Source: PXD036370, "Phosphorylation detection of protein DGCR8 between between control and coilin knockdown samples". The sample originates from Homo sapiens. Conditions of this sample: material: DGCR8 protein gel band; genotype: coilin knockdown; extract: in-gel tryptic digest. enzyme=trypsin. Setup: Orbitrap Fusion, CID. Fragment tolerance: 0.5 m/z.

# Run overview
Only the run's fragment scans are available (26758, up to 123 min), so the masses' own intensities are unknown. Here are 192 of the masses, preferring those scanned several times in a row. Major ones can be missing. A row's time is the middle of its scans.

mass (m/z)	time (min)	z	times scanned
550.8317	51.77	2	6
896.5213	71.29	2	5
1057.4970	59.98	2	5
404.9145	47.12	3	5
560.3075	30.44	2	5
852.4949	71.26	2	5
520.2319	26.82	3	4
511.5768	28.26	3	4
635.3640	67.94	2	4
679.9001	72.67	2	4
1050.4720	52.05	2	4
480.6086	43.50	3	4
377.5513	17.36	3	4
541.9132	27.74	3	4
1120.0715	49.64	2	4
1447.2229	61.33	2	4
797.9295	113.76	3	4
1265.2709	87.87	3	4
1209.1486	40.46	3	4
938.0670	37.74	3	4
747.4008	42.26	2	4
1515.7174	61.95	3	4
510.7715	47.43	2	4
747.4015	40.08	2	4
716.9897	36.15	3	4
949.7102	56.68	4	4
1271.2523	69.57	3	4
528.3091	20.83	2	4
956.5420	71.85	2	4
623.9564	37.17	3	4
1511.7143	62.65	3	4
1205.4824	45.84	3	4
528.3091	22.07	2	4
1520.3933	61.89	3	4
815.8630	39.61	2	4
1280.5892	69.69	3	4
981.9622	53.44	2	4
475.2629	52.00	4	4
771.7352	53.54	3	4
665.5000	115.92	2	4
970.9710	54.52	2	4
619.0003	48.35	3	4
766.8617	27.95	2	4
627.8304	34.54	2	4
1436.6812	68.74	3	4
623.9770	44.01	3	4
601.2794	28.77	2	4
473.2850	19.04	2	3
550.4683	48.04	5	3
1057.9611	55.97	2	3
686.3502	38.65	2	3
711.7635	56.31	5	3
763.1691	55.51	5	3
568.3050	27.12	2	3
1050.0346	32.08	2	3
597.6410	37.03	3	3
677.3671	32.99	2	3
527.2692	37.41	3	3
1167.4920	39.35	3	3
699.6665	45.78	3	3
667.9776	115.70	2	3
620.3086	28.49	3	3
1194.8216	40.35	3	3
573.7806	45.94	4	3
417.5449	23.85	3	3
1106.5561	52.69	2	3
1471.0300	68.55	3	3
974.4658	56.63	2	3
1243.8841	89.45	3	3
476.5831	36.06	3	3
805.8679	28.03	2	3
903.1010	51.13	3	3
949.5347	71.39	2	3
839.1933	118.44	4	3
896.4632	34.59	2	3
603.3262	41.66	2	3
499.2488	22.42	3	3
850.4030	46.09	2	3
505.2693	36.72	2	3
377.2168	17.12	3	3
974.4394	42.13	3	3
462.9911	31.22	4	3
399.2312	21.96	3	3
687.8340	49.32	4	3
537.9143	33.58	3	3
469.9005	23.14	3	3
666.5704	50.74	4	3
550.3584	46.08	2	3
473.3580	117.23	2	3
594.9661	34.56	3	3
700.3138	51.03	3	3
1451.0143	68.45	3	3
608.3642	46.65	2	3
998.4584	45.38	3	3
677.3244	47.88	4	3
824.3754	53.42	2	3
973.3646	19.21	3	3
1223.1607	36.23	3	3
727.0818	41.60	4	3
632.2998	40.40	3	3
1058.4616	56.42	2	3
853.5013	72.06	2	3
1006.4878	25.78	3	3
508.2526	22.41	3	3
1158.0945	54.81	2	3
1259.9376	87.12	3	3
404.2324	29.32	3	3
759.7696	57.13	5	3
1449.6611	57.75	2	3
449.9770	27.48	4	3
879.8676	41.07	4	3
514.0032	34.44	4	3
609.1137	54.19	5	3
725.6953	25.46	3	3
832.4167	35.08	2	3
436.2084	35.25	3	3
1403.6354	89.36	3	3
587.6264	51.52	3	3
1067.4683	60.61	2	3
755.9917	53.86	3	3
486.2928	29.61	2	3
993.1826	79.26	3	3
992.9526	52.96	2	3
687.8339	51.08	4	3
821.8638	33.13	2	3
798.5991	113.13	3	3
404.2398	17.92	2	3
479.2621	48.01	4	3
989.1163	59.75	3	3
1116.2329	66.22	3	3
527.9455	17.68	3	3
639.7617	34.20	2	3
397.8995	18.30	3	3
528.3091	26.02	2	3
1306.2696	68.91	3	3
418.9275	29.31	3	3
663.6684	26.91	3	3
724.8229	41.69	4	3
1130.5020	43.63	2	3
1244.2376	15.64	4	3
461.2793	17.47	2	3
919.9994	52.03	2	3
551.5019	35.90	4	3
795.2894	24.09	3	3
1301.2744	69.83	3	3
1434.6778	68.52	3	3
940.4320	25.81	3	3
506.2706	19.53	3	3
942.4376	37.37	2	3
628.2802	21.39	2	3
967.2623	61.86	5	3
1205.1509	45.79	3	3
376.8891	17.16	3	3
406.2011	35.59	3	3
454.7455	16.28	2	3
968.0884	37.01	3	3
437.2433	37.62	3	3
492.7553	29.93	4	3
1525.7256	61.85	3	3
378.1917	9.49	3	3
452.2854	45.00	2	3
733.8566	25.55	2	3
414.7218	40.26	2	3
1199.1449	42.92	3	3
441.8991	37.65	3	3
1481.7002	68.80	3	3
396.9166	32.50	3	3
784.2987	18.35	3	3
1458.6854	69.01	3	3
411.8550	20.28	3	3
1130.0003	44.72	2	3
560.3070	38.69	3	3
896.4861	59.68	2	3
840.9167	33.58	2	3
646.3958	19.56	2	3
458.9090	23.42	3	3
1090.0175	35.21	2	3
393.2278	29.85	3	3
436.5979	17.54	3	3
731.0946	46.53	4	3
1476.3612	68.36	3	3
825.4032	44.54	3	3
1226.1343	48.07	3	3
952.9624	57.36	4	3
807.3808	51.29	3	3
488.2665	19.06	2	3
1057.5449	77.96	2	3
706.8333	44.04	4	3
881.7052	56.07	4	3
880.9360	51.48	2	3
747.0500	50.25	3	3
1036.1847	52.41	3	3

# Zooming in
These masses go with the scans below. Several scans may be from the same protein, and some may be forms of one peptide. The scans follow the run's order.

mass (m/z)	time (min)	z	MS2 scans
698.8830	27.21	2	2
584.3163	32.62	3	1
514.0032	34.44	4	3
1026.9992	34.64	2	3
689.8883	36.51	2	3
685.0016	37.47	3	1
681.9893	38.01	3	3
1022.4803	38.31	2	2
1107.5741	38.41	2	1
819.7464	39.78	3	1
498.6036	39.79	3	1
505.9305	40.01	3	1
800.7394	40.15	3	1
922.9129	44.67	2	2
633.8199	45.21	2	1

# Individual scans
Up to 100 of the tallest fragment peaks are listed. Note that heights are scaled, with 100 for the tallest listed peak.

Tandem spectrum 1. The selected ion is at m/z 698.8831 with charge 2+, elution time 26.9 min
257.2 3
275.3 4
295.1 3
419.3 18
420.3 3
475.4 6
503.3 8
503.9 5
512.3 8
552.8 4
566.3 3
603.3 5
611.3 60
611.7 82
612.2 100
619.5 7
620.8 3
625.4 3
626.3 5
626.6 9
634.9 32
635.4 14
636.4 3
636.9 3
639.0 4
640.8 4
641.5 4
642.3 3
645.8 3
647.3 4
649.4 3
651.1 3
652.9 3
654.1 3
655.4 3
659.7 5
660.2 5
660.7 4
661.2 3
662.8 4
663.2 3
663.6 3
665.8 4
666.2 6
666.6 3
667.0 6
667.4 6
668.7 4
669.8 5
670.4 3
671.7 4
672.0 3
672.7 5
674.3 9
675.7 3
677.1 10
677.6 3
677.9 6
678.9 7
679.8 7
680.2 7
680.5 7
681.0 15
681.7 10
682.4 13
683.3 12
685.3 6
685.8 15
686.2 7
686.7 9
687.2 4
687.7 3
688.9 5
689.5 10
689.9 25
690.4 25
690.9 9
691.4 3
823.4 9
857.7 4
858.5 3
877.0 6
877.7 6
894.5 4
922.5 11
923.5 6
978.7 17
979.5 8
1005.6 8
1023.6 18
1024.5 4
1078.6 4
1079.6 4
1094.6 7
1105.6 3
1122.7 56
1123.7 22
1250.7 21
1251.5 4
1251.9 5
Peaks accounted for: [(275.3, "y2+"), (419.3, "b3+"), (420.3, "b3+ isotope"), (475.4, "y4+"), (566.3, "b4+"), (689.9, "prec-H2O++"), (823.4, "b6+"), (922.5, "b7+"), (923.5, "b7+ isotope"), (978.7, "y8+"), (979.5, "y8+ isotope"), (1005.6, "b8-H2O+"), (1023.6, "b8+"), (1024.5, "b8+ isotope"), (1094.6, "a9+"), (1105.6, "b9-NH3+"), (1122.7, "b9+"), (1123.7, "b9+ isotope"), (1250.7, "b10+")]
Peptide: RFDFEQVTVKK
Probability correct: 99%
From: Microprocessor complex subunit DGCR8 (DGCR8, Q8WYQ5)

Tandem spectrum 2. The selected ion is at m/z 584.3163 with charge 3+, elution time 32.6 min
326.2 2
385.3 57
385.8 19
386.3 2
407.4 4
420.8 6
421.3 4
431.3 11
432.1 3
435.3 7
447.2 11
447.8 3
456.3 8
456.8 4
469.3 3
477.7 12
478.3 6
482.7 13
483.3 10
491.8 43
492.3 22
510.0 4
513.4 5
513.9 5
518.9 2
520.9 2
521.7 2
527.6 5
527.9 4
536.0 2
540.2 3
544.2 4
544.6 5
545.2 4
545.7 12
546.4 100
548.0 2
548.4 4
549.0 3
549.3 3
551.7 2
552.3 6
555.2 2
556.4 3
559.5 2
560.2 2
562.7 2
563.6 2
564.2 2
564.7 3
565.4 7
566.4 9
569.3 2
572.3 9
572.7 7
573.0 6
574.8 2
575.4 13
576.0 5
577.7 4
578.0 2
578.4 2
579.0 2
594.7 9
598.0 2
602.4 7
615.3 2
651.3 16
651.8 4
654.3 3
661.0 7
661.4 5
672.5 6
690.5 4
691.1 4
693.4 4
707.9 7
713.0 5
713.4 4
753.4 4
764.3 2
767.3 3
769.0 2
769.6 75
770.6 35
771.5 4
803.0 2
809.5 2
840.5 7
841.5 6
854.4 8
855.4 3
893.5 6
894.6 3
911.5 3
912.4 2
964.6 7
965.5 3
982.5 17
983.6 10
Peaks accounted for: [(385.3, "y8++"), (431.3, "y4+"), (456.3, "y10++ or b9++"), (482.7, "b10-H2O++"), (491.8, "b10++"), (566.4, "b5-NH3+"), (615.3, "y6+"), (672.5, "y7+"), (769.6, "y8+"), (770.6, "y8+ isotope"), (982.5, "b10+"), (983.6, "b10+ isotope")]
Peptide: EKDPLGAEAAPGALGQVK
Probability correct: 99%
From: Microprocessor complex subunit DGCR8 (DGCR8, Q8WYQ5)

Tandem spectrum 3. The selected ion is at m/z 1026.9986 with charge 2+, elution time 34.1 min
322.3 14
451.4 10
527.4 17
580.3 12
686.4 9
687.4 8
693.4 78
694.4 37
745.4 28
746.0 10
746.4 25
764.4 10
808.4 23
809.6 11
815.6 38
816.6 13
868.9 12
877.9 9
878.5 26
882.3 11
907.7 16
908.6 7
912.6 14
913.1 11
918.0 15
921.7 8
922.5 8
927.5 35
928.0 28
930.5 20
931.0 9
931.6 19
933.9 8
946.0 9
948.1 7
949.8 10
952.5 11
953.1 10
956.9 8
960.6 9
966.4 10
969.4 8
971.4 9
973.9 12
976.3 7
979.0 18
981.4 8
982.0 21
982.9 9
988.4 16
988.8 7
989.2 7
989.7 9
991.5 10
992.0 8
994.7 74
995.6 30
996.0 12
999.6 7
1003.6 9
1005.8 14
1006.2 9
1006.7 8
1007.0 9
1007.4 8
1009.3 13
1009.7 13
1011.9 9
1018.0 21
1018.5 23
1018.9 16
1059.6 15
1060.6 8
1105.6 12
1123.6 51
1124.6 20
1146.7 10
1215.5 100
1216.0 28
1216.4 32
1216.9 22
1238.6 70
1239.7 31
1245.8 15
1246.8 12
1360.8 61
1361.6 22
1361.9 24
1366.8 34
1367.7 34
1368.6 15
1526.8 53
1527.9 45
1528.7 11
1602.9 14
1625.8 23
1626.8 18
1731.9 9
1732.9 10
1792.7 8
Peaks accounted for: [(322.3, "y2+"), (451.4, "y3+"), (527.4, "b5+"), (580.3, "y4+"), (693.4, "y5+"), (694.4, "y5+ isotope"), (808.4, "y6+"), (809.6, "y6+ isotope"), (815.6, "b7+"), (816.6, "b7+ isotope"), (907.7, "y7+"), (908.6, "y7+ isotope"), (912.6, "b8-H2O+"), (927.5, "y15++"), (930.5, "b8+"), (994.7, "y8+"), (995.6, "y8+ isotope"), (1018.0, "prec-H2O++"), (1059.6, "b9+"), (1060.6, "b9+ isotope"), (1123.6, "y9+"), (1124.6, "y9+ isotope"), (1146.7, "b10+"), (1238.6, "y10+"), (1239.7, "y10+ isotope"), (1245.8, "b11+"), (1246.8, "b11+ isotope"), (1360.8, "b12+"), (1361.6, "b12+ isotope"), (1366.8, "y11+"), (1367.7, "y11+ isotope"), (1526.8, "y12+"), (1527.9, "y12+ isotope"), (1602.9, "b14+"), (1625.8, "y13+"), (1626.8, "y13+ isotope"), (1731.9, "b15+"), (1732.9, "b15+ isotope")]
Peptide: AKVEVC[+57.0215]KDESVDLEEFR
Probability correct: 99%
From: Microprocessor complex subunit DGCR8 (DGCR8, Q8WYQ5)

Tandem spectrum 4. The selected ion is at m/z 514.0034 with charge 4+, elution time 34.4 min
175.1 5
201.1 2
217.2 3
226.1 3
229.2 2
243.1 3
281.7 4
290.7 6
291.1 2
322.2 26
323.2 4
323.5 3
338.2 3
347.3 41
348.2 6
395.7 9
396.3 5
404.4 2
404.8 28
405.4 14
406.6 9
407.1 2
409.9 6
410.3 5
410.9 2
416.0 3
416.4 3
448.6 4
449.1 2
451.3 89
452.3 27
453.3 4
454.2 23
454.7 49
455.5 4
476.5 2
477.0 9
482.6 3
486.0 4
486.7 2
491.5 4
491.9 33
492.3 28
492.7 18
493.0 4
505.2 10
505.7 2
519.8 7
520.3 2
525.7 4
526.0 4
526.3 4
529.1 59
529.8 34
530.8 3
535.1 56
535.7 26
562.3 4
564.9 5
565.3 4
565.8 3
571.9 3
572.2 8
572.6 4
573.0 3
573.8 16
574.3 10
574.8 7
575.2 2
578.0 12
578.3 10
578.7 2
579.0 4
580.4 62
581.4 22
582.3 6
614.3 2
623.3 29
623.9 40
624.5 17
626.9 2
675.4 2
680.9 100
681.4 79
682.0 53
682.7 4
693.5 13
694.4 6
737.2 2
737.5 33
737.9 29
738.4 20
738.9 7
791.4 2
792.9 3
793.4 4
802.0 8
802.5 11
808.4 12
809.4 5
The same neutral mass as scan 3, in a different charge state and at about the same time. Recurring here: scan 3's y2+, y3+, y4+, y5+ and y6+.
Peaks accounted for: [(175.1, "y1+"), (322.2, "y2+"), (347.3, "y5++"), (404.8, "y6++"), (451.3, "y3+"), (452.3, "y3+ isotope"), (454.7, "b12+++ or y7++"), (492.3, "b13+++"), (535.1, "b14+++"), (573.8, "b10++"), (578.3, "b15+++"), (580.4, "y4+"), (581.4, "y4+ isotope"), (623.3, "b11++"), (680.9, "b12++"), (693.5, "y5+"), (694.4, "y5+ isotope"), (737.5, "b13++"), (808.4, "y6+"), (809.4, "y6+ isotope")]
Peptide: AKVEVC[+57.0215]KDESVDLEEFR
Probability correct: 99%
From: Microprocessor complex subunit DGCR8 (DGCR8, Q8WYQ5)

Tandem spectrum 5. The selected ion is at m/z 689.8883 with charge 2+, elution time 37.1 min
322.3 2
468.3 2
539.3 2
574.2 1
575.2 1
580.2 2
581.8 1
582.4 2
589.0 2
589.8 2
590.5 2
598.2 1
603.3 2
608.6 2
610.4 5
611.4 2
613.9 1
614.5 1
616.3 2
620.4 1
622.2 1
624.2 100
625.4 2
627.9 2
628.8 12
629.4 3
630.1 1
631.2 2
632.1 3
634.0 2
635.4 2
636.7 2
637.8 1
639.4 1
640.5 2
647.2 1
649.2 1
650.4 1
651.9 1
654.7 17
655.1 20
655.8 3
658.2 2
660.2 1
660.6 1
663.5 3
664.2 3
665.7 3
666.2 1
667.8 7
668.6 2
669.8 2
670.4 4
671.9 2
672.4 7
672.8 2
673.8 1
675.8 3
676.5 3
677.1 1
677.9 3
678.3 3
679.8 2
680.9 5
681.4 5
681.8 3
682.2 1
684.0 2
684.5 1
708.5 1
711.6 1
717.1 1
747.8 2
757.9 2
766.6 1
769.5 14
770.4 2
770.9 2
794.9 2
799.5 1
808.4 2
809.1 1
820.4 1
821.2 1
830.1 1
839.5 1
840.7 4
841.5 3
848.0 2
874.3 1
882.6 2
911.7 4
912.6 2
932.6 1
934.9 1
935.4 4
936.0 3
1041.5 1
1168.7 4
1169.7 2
Peaks accounted for: [(468.3, "b5+"), (539.3, "b6+"), (610.4, "b7+"), (611.4, "b7+ isotope"), (672.4, "y7+"), (769.5, "y8+"), (770.4, "y8+ isotope"), (840.7, "y9+"), (911.7, "y10+"), (912.6, "y10+ isotope"), (1168.7, "y13+"), (1169.7, "y13+ isotope")]
Peptide: PLGAEAAPGALGQVK
Probability correct: 30%
From: Microprocessor complex subunit DGCR8 (DGCR8, Q8WYQ5), if the peptide is right

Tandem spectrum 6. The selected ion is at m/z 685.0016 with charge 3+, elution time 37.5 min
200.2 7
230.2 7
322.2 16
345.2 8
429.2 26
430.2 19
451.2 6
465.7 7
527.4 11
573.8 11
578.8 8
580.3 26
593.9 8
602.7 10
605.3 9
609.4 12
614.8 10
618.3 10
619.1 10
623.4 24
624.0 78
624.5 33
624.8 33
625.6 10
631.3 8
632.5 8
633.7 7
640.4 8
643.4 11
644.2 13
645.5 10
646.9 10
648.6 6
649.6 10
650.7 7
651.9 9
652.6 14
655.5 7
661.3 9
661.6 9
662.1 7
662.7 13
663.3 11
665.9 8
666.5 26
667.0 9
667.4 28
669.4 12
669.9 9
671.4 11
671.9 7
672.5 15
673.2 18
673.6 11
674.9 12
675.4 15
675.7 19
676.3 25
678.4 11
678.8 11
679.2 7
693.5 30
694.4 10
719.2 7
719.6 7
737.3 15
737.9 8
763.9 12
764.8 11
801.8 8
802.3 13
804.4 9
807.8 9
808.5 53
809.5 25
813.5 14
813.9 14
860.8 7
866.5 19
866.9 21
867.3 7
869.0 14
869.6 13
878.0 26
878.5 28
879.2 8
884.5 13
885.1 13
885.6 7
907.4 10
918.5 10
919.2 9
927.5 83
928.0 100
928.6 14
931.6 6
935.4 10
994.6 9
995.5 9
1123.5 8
Same neutral mass as scan 3, at another charge, but 3 min later. The peaks in common include scan 3's y3+, y4+, y5+, y6+, y7+, y8+, y9+ and y15++.
Peaks accounted for: [(200.2, "b2+"), (322.2, "y2+"), (451.2, "y3+"), (465.7, "b8++"), (527.4, "b5+"), (573.8, "b10++"), (580.3, "y4+"), (623.4, "b11++"), (669.4, "b6-H2O+"), (671.9, "b12-H2O++"), (693.5, "y5+"), (694.4, "y5+ isotope"), (763.9, "y12++"), (802.3, "b14++"), (808.5, "y6+"), (809.5, "y6+ isotope"), (813.5, "y13++"), (866.5, "b15++"), (878.0, "y14++"), (907.4, "y7+"), (927.5, "y15++"), (994.6, "y8+"), (1123.5, "y9+")]
Peptide: AKVEVC[+57.0215]KDESVDLEEFR
Probability correct: 99%
From: Microprocessor complex subunit DGCR8 (DGCR8, Q8WYQ5)

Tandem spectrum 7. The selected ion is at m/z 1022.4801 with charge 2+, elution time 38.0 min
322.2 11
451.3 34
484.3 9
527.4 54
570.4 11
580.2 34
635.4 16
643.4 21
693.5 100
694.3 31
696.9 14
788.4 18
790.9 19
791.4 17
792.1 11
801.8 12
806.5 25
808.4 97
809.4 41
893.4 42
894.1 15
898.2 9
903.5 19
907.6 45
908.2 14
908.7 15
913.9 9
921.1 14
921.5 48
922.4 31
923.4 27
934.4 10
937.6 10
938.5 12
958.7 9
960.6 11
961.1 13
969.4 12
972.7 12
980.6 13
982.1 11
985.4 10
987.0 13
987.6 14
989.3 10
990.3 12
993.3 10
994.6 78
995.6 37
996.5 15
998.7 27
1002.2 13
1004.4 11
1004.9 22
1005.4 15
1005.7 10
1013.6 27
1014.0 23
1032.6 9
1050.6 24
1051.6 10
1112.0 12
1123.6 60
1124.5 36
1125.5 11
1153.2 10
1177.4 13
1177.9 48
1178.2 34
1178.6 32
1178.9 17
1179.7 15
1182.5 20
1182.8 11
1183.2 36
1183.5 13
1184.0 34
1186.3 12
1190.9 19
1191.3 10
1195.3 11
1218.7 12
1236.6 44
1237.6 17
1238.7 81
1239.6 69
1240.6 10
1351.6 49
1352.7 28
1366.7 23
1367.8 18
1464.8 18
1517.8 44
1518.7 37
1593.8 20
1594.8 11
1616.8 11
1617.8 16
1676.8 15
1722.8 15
Relative to scan 3, the neutral mass is about 9.04 Da lighter. The peaks in common include that scan's y4+, y5+, y6+, y7+, y8+, y9+, y10+ and y11+. Shifted by that mass: that scan's b7+ to 806.5, b8+ to 921.5, b9+ to 1050.6, b11+ to 1236.6, b12+ to 1351.6.
Peaks accounted for: [(322.2, "y2+"), (451.3, "y3+"), (527.4, "b5+"), (580.2, "y4+"), (693.5, "y5+"), (806.5, "b7+"), (808.4, "y6+"), (809.4, "y6+ isotope"), (903.5, "b8-H2O+"), (907.6, "y7+"), (921.5, "b8+"), (922.4, "b8+ isotope"), (994.6, "y8+"), (995.6, "y8+ isotope"), (1013.6, "prec-H2O++"), (1032.6, "b9-H2O+"), (1050.6, "b9+"), (1051.6, "b9+ isotope"), (1123.6, "y9+"), (1124.5, "y9+ isotope"), (1218.7, "b11-H2O+"), (1236.6, "b11+"), (1237.6, "b11+ isotope"), (1238.7, "y10+"), (1239.6, "y10+ isotope"), (1351.6, "b12+"), (1352.7, "b12+ isotope"), (1366.7, "y11+"), (1367.8, "y11+ isotope"), (1464.8, "b13+"), (1517.8, "y12+"), (1518.7, "y12+ isotope"), (1593.8, "b14+"), (1594.8, "b14+ isotope"), (1616.8, "y13+"), (1722.8, "b15+")]
Peptide: AKVEVC[+47.9847]KDESVDLEEFR
Probability correct: 85%
From: Microprocessor complex subunit DGCR8 (DGCR8, Q8WYQ5)

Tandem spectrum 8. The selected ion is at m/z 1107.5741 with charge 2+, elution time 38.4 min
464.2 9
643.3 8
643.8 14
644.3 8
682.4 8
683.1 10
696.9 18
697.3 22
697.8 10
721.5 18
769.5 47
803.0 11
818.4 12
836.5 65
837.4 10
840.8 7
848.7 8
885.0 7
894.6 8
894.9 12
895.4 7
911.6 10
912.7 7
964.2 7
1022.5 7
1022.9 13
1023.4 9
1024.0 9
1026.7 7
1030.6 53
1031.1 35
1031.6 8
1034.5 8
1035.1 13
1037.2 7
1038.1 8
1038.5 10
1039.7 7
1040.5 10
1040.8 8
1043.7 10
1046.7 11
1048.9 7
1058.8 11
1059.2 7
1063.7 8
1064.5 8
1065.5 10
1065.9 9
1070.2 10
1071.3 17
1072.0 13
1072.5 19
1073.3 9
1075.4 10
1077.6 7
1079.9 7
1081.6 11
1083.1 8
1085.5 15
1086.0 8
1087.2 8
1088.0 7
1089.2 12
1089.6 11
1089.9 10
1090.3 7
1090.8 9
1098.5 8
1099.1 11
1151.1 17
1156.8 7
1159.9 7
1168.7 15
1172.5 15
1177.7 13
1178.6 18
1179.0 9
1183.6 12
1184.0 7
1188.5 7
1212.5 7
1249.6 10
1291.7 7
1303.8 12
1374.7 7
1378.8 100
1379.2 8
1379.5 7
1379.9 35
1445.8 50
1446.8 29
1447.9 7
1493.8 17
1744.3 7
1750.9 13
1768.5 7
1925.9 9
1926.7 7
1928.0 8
Peaks accounted for: [(464.2, "b5+"), (721.5, "b7+"), (769.5, "y8+"), (818.4, "b8-H2O+"), (836.5, "b8+"), (837.4, "b8+ isotope"), (894.6, "y10-NH3+"), (911.6, "y10+"), (912.7, "y10+ isotope"), (1030.6, "y21++"), (1046.7, "b10+"), (1059.2, "y22++"), (1085.5, "b11-H2O+"), (1098.5, "prec-H2O++"), (1168.7, "y13+"), (1303.8, "b13+"), (1374.7, "b14+"), (1378.8, "y15+"), (1445.8, "b15+"), (1446.8, "b15+ isotope"), (1493.8, "y16+"), (1750.9, "y18+")]
Peptide: PGPPDEKDPLGAEAAPGALGQVK
Probability correct: 99%
From: Microprocessor complex subunit DGCR8 (DGCR8, Q8WYQ5)

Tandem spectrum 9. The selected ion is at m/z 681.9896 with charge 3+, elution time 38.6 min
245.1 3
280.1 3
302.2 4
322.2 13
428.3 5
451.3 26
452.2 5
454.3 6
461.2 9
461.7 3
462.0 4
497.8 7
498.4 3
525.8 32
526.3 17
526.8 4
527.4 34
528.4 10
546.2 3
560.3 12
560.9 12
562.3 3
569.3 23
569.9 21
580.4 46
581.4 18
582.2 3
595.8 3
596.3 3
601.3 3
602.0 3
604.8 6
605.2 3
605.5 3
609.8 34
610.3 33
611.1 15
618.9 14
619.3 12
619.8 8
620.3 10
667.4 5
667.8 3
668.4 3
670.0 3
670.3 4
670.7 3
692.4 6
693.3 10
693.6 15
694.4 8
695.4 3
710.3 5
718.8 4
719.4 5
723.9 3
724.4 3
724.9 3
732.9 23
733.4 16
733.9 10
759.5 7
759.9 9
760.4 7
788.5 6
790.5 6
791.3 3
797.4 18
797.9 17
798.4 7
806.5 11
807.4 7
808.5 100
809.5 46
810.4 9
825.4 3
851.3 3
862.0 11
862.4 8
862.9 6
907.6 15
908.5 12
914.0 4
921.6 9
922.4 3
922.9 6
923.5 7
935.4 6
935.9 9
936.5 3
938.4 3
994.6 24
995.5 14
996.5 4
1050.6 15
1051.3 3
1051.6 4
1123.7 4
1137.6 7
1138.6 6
Peaks accounted for: no assignments
Peptide: no peptide assigned

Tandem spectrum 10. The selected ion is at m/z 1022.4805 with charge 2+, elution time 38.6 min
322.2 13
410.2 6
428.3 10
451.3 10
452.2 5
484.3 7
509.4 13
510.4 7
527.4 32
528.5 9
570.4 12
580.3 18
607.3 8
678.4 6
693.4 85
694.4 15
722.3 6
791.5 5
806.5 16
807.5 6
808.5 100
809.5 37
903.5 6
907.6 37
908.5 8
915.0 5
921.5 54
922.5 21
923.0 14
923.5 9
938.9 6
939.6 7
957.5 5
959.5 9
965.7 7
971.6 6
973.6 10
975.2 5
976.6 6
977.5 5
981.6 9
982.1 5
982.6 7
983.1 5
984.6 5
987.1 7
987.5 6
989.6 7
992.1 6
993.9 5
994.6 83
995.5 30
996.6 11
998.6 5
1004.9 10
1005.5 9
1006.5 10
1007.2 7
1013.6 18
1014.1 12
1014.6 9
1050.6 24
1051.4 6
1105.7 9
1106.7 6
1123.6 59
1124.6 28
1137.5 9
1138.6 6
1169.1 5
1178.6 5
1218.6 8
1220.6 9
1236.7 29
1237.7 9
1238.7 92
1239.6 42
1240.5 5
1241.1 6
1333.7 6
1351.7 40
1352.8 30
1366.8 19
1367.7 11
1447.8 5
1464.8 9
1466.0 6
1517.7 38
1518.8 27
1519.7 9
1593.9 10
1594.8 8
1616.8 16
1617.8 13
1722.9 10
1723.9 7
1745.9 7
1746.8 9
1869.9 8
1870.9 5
Same precursor as scan 7. Shared peaks include that scan's y6+, y7+, y8+, y9+, y10+, y11+, y12+ and y13+.
Peaks accounted for: [(322.2, "y2+"), (410.2, "b4-H2O+"), (428.3, "b4+"), (451.3, "y3+"), (509.4, "b5-H2O+"), (527.4, "b5+"), (528.5, "b5+ isotope"), (580.3, "y4+"), (678.4, "b6+"), (693.4, "y5+"), (694.4, "y5+ isotope"), (791.5, "y6-NH3+"), (806.5, "b7+"), (807.5, "b7+ isotope"), (808.5, "y6+"), (809.5, "y6+ isotope"), (903.5, "b8-H2O+"), (907.6, "y7+"), (908.5, "y7+ isotope"), (921.5, "b8+"), (922.5, "b8+ isotope"), (923.0, "y15++"), (976.6, "y8-H2O+"), (987.1, "y16++"), (994.6, "y8+"), (995.5, "y8+ isotope"), (1013.6, "prec-H2O++"), (1050.6, "b9+"), (1051.4, "b9+ isotope"), (1105.7, "y9-H2O+"), (1123.6, "y9+"), (1124.6, "y9+ isotope"), (1137.5, "b10+"), (1138.6, "b10+ isotope"), (1218.6, "b11-H2O+"), (1220.6, "y10-H2O+"), (1236.7, "b11+"), (1237.7, "b11+ isotope"), (1238.7, "y10+"), (1239.6, "y10+ isotope"), (1333.7, "b12-H2O+"), (1351.7, "b12+"), (1352.8, "b12+ isotope"), (1366.8, "y11+"), (1367.7, "y11+ isotope"), (1447.8, "b13-NH3+"), (1464.8, "b13+"), (1466.0, "b13+ isotope"), (1517.7, "y12+"), (1518.8, "y12+ isotope"), (1593.9, "b14+"), (1594.8, "b14+ isotope"), (1616.8, "y13+"), (1617.8, "y13+ isotope"), (1722.9, "b15+"), (1723.9, "b15+ isotope"), (1745.9, "y14+"), (1746.8, "y14+ isotope"), (1869.9, "b16+"), (1870.9, "b16+ isotope")]
Peptide: AKVEVC[+47.9847]KDESVDLEEFR
Probability correct: 90%
From: Microprocessor complex subunit DGCR8 (DGCR8, Q8WYQ5)

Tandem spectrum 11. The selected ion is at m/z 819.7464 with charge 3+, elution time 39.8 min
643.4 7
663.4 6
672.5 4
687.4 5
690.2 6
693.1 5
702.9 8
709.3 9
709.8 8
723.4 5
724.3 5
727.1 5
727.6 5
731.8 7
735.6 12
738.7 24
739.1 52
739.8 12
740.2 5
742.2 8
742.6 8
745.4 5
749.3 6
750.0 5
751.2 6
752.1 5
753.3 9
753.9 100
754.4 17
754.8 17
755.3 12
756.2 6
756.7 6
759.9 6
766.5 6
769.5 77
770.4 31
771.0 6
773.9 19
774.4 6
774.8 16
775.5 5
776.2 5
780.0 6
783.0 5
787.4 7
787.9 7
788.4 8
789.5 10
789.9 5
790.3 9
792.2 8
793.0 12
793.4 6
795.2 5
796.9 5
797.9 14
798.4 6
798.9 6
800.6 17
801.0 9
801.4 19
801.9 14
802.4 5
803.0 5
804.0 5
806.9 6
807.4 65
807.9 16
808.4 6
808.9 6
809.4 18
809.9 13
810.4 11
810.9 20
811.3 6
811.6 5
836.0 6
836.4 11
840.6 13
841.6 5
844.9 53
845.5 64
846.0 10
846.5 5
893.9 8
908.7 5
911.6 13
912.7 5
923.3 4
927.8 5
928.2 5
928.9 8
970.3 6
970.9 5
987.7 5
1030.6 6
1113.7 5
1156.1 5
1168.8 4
Compared with scan 8, the neutral mass is about 243.08 Da heavier. Recurring here: scan 8's y8+, y10+ and y13+.
Peaks accounted for: [(672.5, "y7+"), (709.3, "b15++"), (769.5, "y8+"), (770.4, "y8+ isotope"), (773.9, "b16++"), (809.4, "b17++"), (836.4, "b9+"), (840.6, "y9+"), (841.6, "y9+ isotope"), (844.9, "b18++"), (911.6, "y10+"), (912.7, "y10+ isotope"), (1168.8, "y13+")]
Peptide: GADPGPPDEKDPLGAEAAPGALGQVK
Probability correct: 90%
From: Microprocessor complex subunit DGCR8 (DGCR8, Q8WYQ5)

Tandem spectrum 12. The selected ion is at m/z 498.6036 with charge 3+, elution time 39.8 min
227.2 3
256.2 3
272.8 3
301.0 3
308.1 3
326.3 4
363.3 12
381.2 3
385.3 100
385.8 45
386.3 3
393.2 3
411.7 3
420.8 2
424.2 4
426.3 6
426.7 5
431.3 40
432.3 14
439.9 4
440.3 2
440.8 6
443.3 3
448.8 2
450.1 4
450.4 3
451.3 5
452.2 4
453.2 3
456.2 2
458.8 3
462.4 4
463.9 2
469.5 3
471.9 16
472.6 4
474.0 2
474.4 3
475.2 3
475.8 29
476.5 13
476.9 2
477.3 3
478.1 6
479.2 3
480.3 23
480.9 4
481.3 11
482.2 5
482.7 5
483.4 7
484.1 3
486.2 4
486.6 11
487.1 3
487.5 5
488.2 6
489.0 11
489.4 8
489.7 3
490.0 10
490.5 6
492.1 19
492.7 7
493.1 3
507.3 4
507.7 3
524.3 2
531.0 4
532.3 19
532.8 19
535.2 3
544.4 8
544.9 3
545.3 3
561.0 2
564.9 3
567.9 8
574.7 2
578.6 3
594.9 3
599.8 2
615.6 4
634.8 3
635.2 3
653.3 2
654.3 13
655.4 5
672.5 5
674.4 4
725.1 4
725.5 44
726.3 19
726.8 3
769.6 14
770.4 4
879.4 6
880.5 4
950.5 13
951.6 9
Against scan 2, the neutral mass is about 257.14 Da lighter. Shared peaks include scan 2's y4+, y7+, y8+ and y8++. Shifted by that mass, divided by the ion's charge: scan 2's b10+ to 725.5 (b8+ here), b10++ to 363.3 (b8++ here).
Peaks accounted for: [(326.3, "b3+"), (363.3, "b8++"), (385.3, "y8++"), (431.3, "y4+"), (432.3, "y4+ isotope"), (475.8, "b11++"), (532.3, "b12++"), (544.4, "y5+"), (654.3, "b7+"), (672.5, "y7+"), (725.5, "b8+"), (726.3, "b8+ isotope"), (769.6, "y8+"), (770.4, "y8+ isotope"), (879.4, "b10+"), (880.5, "b10+ isotope"), (950.5, "b11+"), (951.6, "b11+ isotope")]
Peptide: DPLGAEAAPGALGQVK
Probability correct: 99%
From: Microprocessor complex subunit DGCR8 (DGCR8, Q8WYQ5)

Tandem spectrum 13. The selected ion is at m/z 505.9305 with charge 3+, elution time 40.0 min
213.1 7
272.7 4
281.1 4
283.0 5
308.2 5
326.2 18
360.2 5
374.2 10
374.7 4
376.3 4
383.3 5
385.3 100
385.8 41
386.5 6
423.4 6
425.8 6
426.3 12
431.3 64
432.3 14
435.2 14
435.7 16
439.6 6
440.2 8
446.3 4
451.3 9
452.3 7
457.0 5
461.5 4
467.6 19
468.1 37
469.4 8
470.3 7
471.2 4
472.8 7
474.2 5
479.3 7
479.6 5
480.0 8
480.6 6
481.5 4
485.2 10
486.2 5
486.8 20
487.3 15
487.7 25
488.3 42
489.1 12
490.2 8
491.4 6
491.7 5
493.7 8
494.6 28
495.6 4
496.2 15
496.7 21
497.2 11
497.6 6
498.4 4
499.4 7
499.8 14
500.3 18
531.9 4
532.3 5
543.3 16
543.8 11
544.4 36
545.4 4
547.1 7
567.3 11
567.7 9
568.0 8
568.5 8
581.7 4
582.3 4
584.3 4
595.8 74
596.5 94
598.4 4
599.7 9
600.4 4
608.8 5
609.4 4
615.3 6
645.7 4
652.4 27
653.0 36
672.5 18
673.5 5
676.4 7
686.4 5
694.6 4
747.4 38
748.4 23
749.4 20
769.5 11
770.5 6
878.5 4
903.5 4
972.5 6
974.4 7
Against scan 12, this peptide measures about 21.98 Da heavier. Recurring here: that scan's b3+, y4+, y5+, y7+, y8+ and y8++. Shifted by that mass, divided by the ion's charge: scan 12's b7+ to 676.4, b8+ to 747.4, b11+ to 972.5, b11++ to 486.8, b12++ to 543.3.
Peaks accounted for: [(213.1, "b2+"), (326.2, "b3+"), (374.2, "b8++ or y3+"), (383.3, "b4+"), (385.3, "y8++"), (426.3, "a5+"), (431.3, "y4+"), (432.3, "y4+ isotope"), (451.3, "b10++"), (486.8, "b11++"), (531.9, "y11++"), (543.3, "b12++"), (544.4, "y5+"), (545.4, "y5+ isotope"), (567.3, "y12++"), (595.8, "y13++"), (598.4, "y6-NH3+"), (652.4, "y14++"), (672.5, "y7+"), (673.5, "y7+ isotope"), (676.4, "b7+"), (747.4, "b8+"), (748.4, "b8+ isotope"), (769.5, "y8+"), (770.5, "y8+ isotope"), (972.5, "b11+")]
Peptide: DPLGAEAAPGALGQVK and a sodium ion in place of a proton (+21.982 Da), position not fixed by the fragments
Probability correct: 90%
From: Microprocessor complex subunit DGCR8 (DGCR8, Q8WYQ5)

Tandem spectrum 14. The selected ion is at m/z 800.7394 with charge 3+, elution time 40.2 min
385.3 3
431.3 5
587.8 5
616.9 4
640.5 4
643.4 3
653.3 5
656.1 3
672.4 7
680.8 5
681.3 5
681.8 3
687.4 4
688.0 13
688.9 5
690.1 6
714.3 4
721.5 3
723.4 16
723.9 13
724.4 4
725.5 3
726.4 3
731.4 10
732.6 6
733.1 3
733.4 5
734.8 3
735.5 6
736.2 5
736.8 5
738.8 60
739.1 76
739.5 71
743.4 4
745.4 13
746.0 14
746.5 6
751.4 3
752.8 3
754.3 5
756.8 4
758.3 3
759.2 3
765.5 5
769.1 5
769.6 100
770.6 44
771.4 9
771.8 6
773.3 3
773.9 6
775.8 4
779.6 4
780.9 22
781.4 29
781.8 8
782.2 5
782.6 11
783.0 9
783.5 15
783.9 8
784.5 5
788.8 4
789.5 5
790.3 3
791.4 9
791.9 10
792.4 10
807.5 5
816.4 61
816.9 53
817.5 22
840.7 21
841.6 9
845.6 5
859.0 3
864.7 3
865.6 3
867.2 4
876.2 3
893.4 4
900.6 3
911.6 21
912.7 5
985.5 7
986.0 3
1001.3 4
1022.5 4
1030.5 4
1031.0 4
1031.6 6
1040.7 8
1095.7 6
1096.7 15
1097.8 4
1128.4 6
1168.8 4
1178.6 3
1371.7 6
Relative to scan 11, the neutral mass is about 57.02 Da lighter. Recurring here: that scan's y8+, y9+, y10+ and y13+. Shifted by that mass, divided by the ion's charge: that scan's b16++ to 745.4 (b15++ here), b17++ to 780.9 (b16++ here), b18++ to 816.4 (b17++ here).
Peaks accounted for: [(431.3, "y4+"), (690.1, "y15++"), (739.1, "y23+++"), (745.4, "b15++"), (769.6, "y8+"), (770.6, "y8+ isotope"), (780.9, "b16++"), (816.4, "b17++"), (840.7, "y9+"), (841.6, "y9+ isotope"), (876.2, "y18++"), (911.6, "y10+"), (912.7, "y10+ isotope"), (1022.5, "b10+"), (1040.7, "y11+"), (1168.8, "y13+")]
Peptide: ADPGPPDEKDPLGAEAAPGALGQVK
Probability correct: 99%
From: Microprocessor complex subunit DGCR8 (DGCR8, Q8WYQ5)

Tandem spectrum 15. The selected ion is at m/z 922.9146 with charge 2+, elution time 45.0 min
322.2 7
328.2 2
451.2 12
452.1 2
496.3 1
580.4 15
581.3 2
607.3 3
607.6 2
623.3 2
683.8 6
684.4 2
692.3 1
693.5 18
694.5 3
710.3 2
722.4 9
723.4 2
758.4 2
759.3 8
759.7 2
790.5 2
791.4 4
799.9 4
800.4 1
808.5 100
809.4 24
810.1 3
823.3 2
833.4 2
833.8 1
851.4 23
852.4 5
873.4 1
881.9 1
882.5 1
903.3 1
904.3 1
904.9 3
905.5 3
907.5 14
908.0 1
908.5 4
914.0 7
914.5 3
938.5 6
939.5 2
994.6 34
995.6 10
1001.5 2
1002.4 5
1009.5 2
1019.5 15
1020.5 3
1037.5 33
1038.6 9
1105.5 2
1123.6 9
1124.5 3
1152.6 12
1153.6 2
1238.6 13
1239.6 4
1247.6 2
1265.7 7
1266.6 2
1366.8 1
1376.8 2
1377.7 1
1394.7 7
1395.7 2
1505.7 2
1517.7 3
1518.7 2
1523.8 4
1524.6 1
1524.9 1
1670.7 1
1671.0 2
Against scan 7, the neutral mass is about 199.13 Da lighter. Shared peaks include that scan's y4+, y5+, y6+, y7+, y8+, y9+, y10+ and y12+. Moved by the same mass: that scan's b7+ to 607.3 (b5+ here), b8+ to 722.4 (b6+ here), b9+ to 851.4 (b7+ here), b11+ to 1037.5 (b9+ here), b12+ to 1152.6 (b10+ here).
Peaks accounted for: [(322.2, "y2+"), (451.2, "y3+ or a4+"), (580.4, "y4+"), (581.3, "y4+ isotope"), (607.3, "b5+"), (683.8, "y11++"), (693.5, "y5+"), (722.4, "b6+"), (723.4, "b6+ isotope"), (759.3, "y12++"), (790.5, "y6-H2O+"), (791.4, "y6-NH3+"), (799.9, "y13-H2O++"), (808.5, "y6+"), (809.4, "y6+ isotope"), (833.4, "b7-H2O+"), (851.4, "b7+"), (852.4, "b7+ isotope"), (907.5, "y7+"), (914.0, "prec-H2O++"), (938.5, "b8+"), (939.5, "b8+ isotope"), (994.6, "y8+"), (995.6, "y8+ isotope"), (1019.5, "b9-H2O+"), (1037.5, "b9+"), (1038.6, "b9+ isotope"), (1123.6, "y9+"), (1124.5, "y9+ isotope"), (1152.6, "b10+"), (1153.6, "b10+ isotope"), (1238.6, "y10+"), (1239.6, "y10+ isotope"), (1247.6, "b11-H2O+"), (1265.7, "b11+"), (1266.6, "b11+ isotope"), (1376.8, "b12-H2O+"), (1394.7, "b12+"), (1395.7, "b12+ isotope"), (1505.7, "b13-H2O+"), (1517.7, "y12+"), (1518.7, "y12+ isotope"), (1523.8, "b13+"), (1524.6, "b13+ isotope")]
Peptide: VEVC[+47.9847]KDESVDLEEFR
Probability correct: 75%
From: Microprocessor complex subunit DGCR8 (DGCR8, Q8WYQ5), if the peptide is right

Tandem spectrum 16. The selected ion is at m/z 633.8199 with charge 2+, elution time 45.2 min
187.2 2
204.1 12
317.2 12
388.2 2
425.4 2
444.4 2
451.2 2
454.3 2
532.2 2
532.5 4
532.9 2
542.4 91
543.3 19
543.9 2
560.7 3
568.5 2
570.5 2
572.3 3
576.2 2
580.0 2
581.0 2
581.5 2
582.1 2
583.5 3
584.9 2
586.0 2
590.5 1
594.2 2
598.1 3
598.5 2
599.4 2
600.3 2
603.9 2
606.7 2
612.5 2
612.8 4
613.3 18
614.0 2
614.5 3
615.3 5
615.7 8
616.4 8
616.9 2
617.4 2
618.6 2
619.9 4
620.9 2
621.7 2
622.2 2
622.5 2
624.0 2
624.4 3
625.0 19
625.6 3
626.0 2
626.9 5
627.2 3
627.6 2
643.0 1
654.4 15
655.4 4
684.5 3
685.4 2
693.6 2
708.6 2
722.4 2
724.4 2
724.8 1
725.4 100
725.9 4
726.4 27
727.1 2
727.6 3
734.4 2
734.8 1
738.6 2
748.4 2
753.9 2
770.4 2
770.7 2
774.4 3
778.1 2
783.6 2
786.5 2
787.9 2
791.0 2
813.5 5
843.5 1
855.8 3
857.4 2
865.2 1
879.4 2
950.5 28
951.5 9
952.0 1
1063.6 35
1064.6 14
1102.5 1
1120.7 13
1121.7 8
Compared with scan 12, this peptide measures about 227.16 Da lighter. Recurring here: scan 12's b7+, b8+, b10+ and b11+. Shifted by that mass: scan 12's y4+ to 204.1 (y2+ here), y5+ to 317.2 (y3+ here), y8+ to 542.4 (y6+ here).
Peaks accounted for: [(187.2, "y2-NH3+"), (204.1, "y2+"), (317.2, "y3+"), (454.3, "b5+"), (542.4, "y6+"), (543.3, "y6+ isotope"), (613.3, "y7+"), (625.0, "prec-H2O++"), (654.4, "b7+"), (655.4, "b7+ isotope"), (684.5, "y8+"), (725.4, "b8+"), (813.5, "y9+"), (879.4, "b10+"), (950.5, "b11+"), (951.5, "b11+ isotope"), (1063.6, "b12+"), (1064.6, "b12+ isotope"), (1120.7, "b13+"), (1121.7, "b13+ isotope")]
Peptide: DPLGAEAAPGALGQ
Probability correct: 99%
From: Microprocessor complex subunit DGCR8 (DGCR8, Q8WYQ5)

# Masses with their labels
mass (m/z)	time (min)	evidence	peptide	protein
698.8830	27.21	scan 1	RFDFEQVTVKK	DGCR8
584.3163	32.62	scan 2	EKDPLGAEAAPGALGQVK	DGCR8
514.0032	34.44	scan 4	AKVEVC[+57.0215]KDESVDLEEFR	DGCR8
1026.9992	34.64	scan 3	AKVEVC[+57.0215]KDESVDLEEFR	DGCR8
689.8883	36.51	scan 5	PLGAEAAPGALGQVK (only a guess)	DGCR8, if the peptide is right
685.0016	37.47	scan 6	AKVEVC[+57.0215]KDESVDLEEFR	DGCR8
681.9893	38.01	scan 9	unlabelled	-
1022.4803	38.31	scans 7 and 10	AKVEVC[+47.9847]KDESVDLEEFR	DGCR8
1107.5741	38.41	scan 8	PGPPDEKDPLGAEAAPGALGQVK	DGCR8
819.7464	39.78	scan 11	GADPGPPDEKDPLGAEAAPGALGQVK	DGCR8
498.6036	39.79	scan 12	DPLGAEAAPGALGQVK	DGCR8
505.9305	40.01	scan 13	DPLGAEAAPGALGQVK with a sodium ion in place of a proton (+21.982 Da) (unlocalised)	DGCR8
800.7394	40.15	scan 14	ADPGPPDEKDPLGAEAAPGALGQVK	DGCR8
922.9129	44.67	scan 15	VEVC[+47.9847]KDESVDLEEFR (uncertain)	DGCR8, if the peptide is right
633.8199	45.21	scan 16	DPLGAEAAPGALGQ	DGCR8

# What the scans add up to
- Scans 1, 2, 3, 4, 6, 7, 8, 10, 11, 12, 13, 14 and 16: 8 peptides of Microprocessor complex subunit DGCR8 (DGCR8, Q8WYQ5). These scans cover residues 399-441 and 447-457 of its 773 residues. Scans 5 and 15 may belong here too.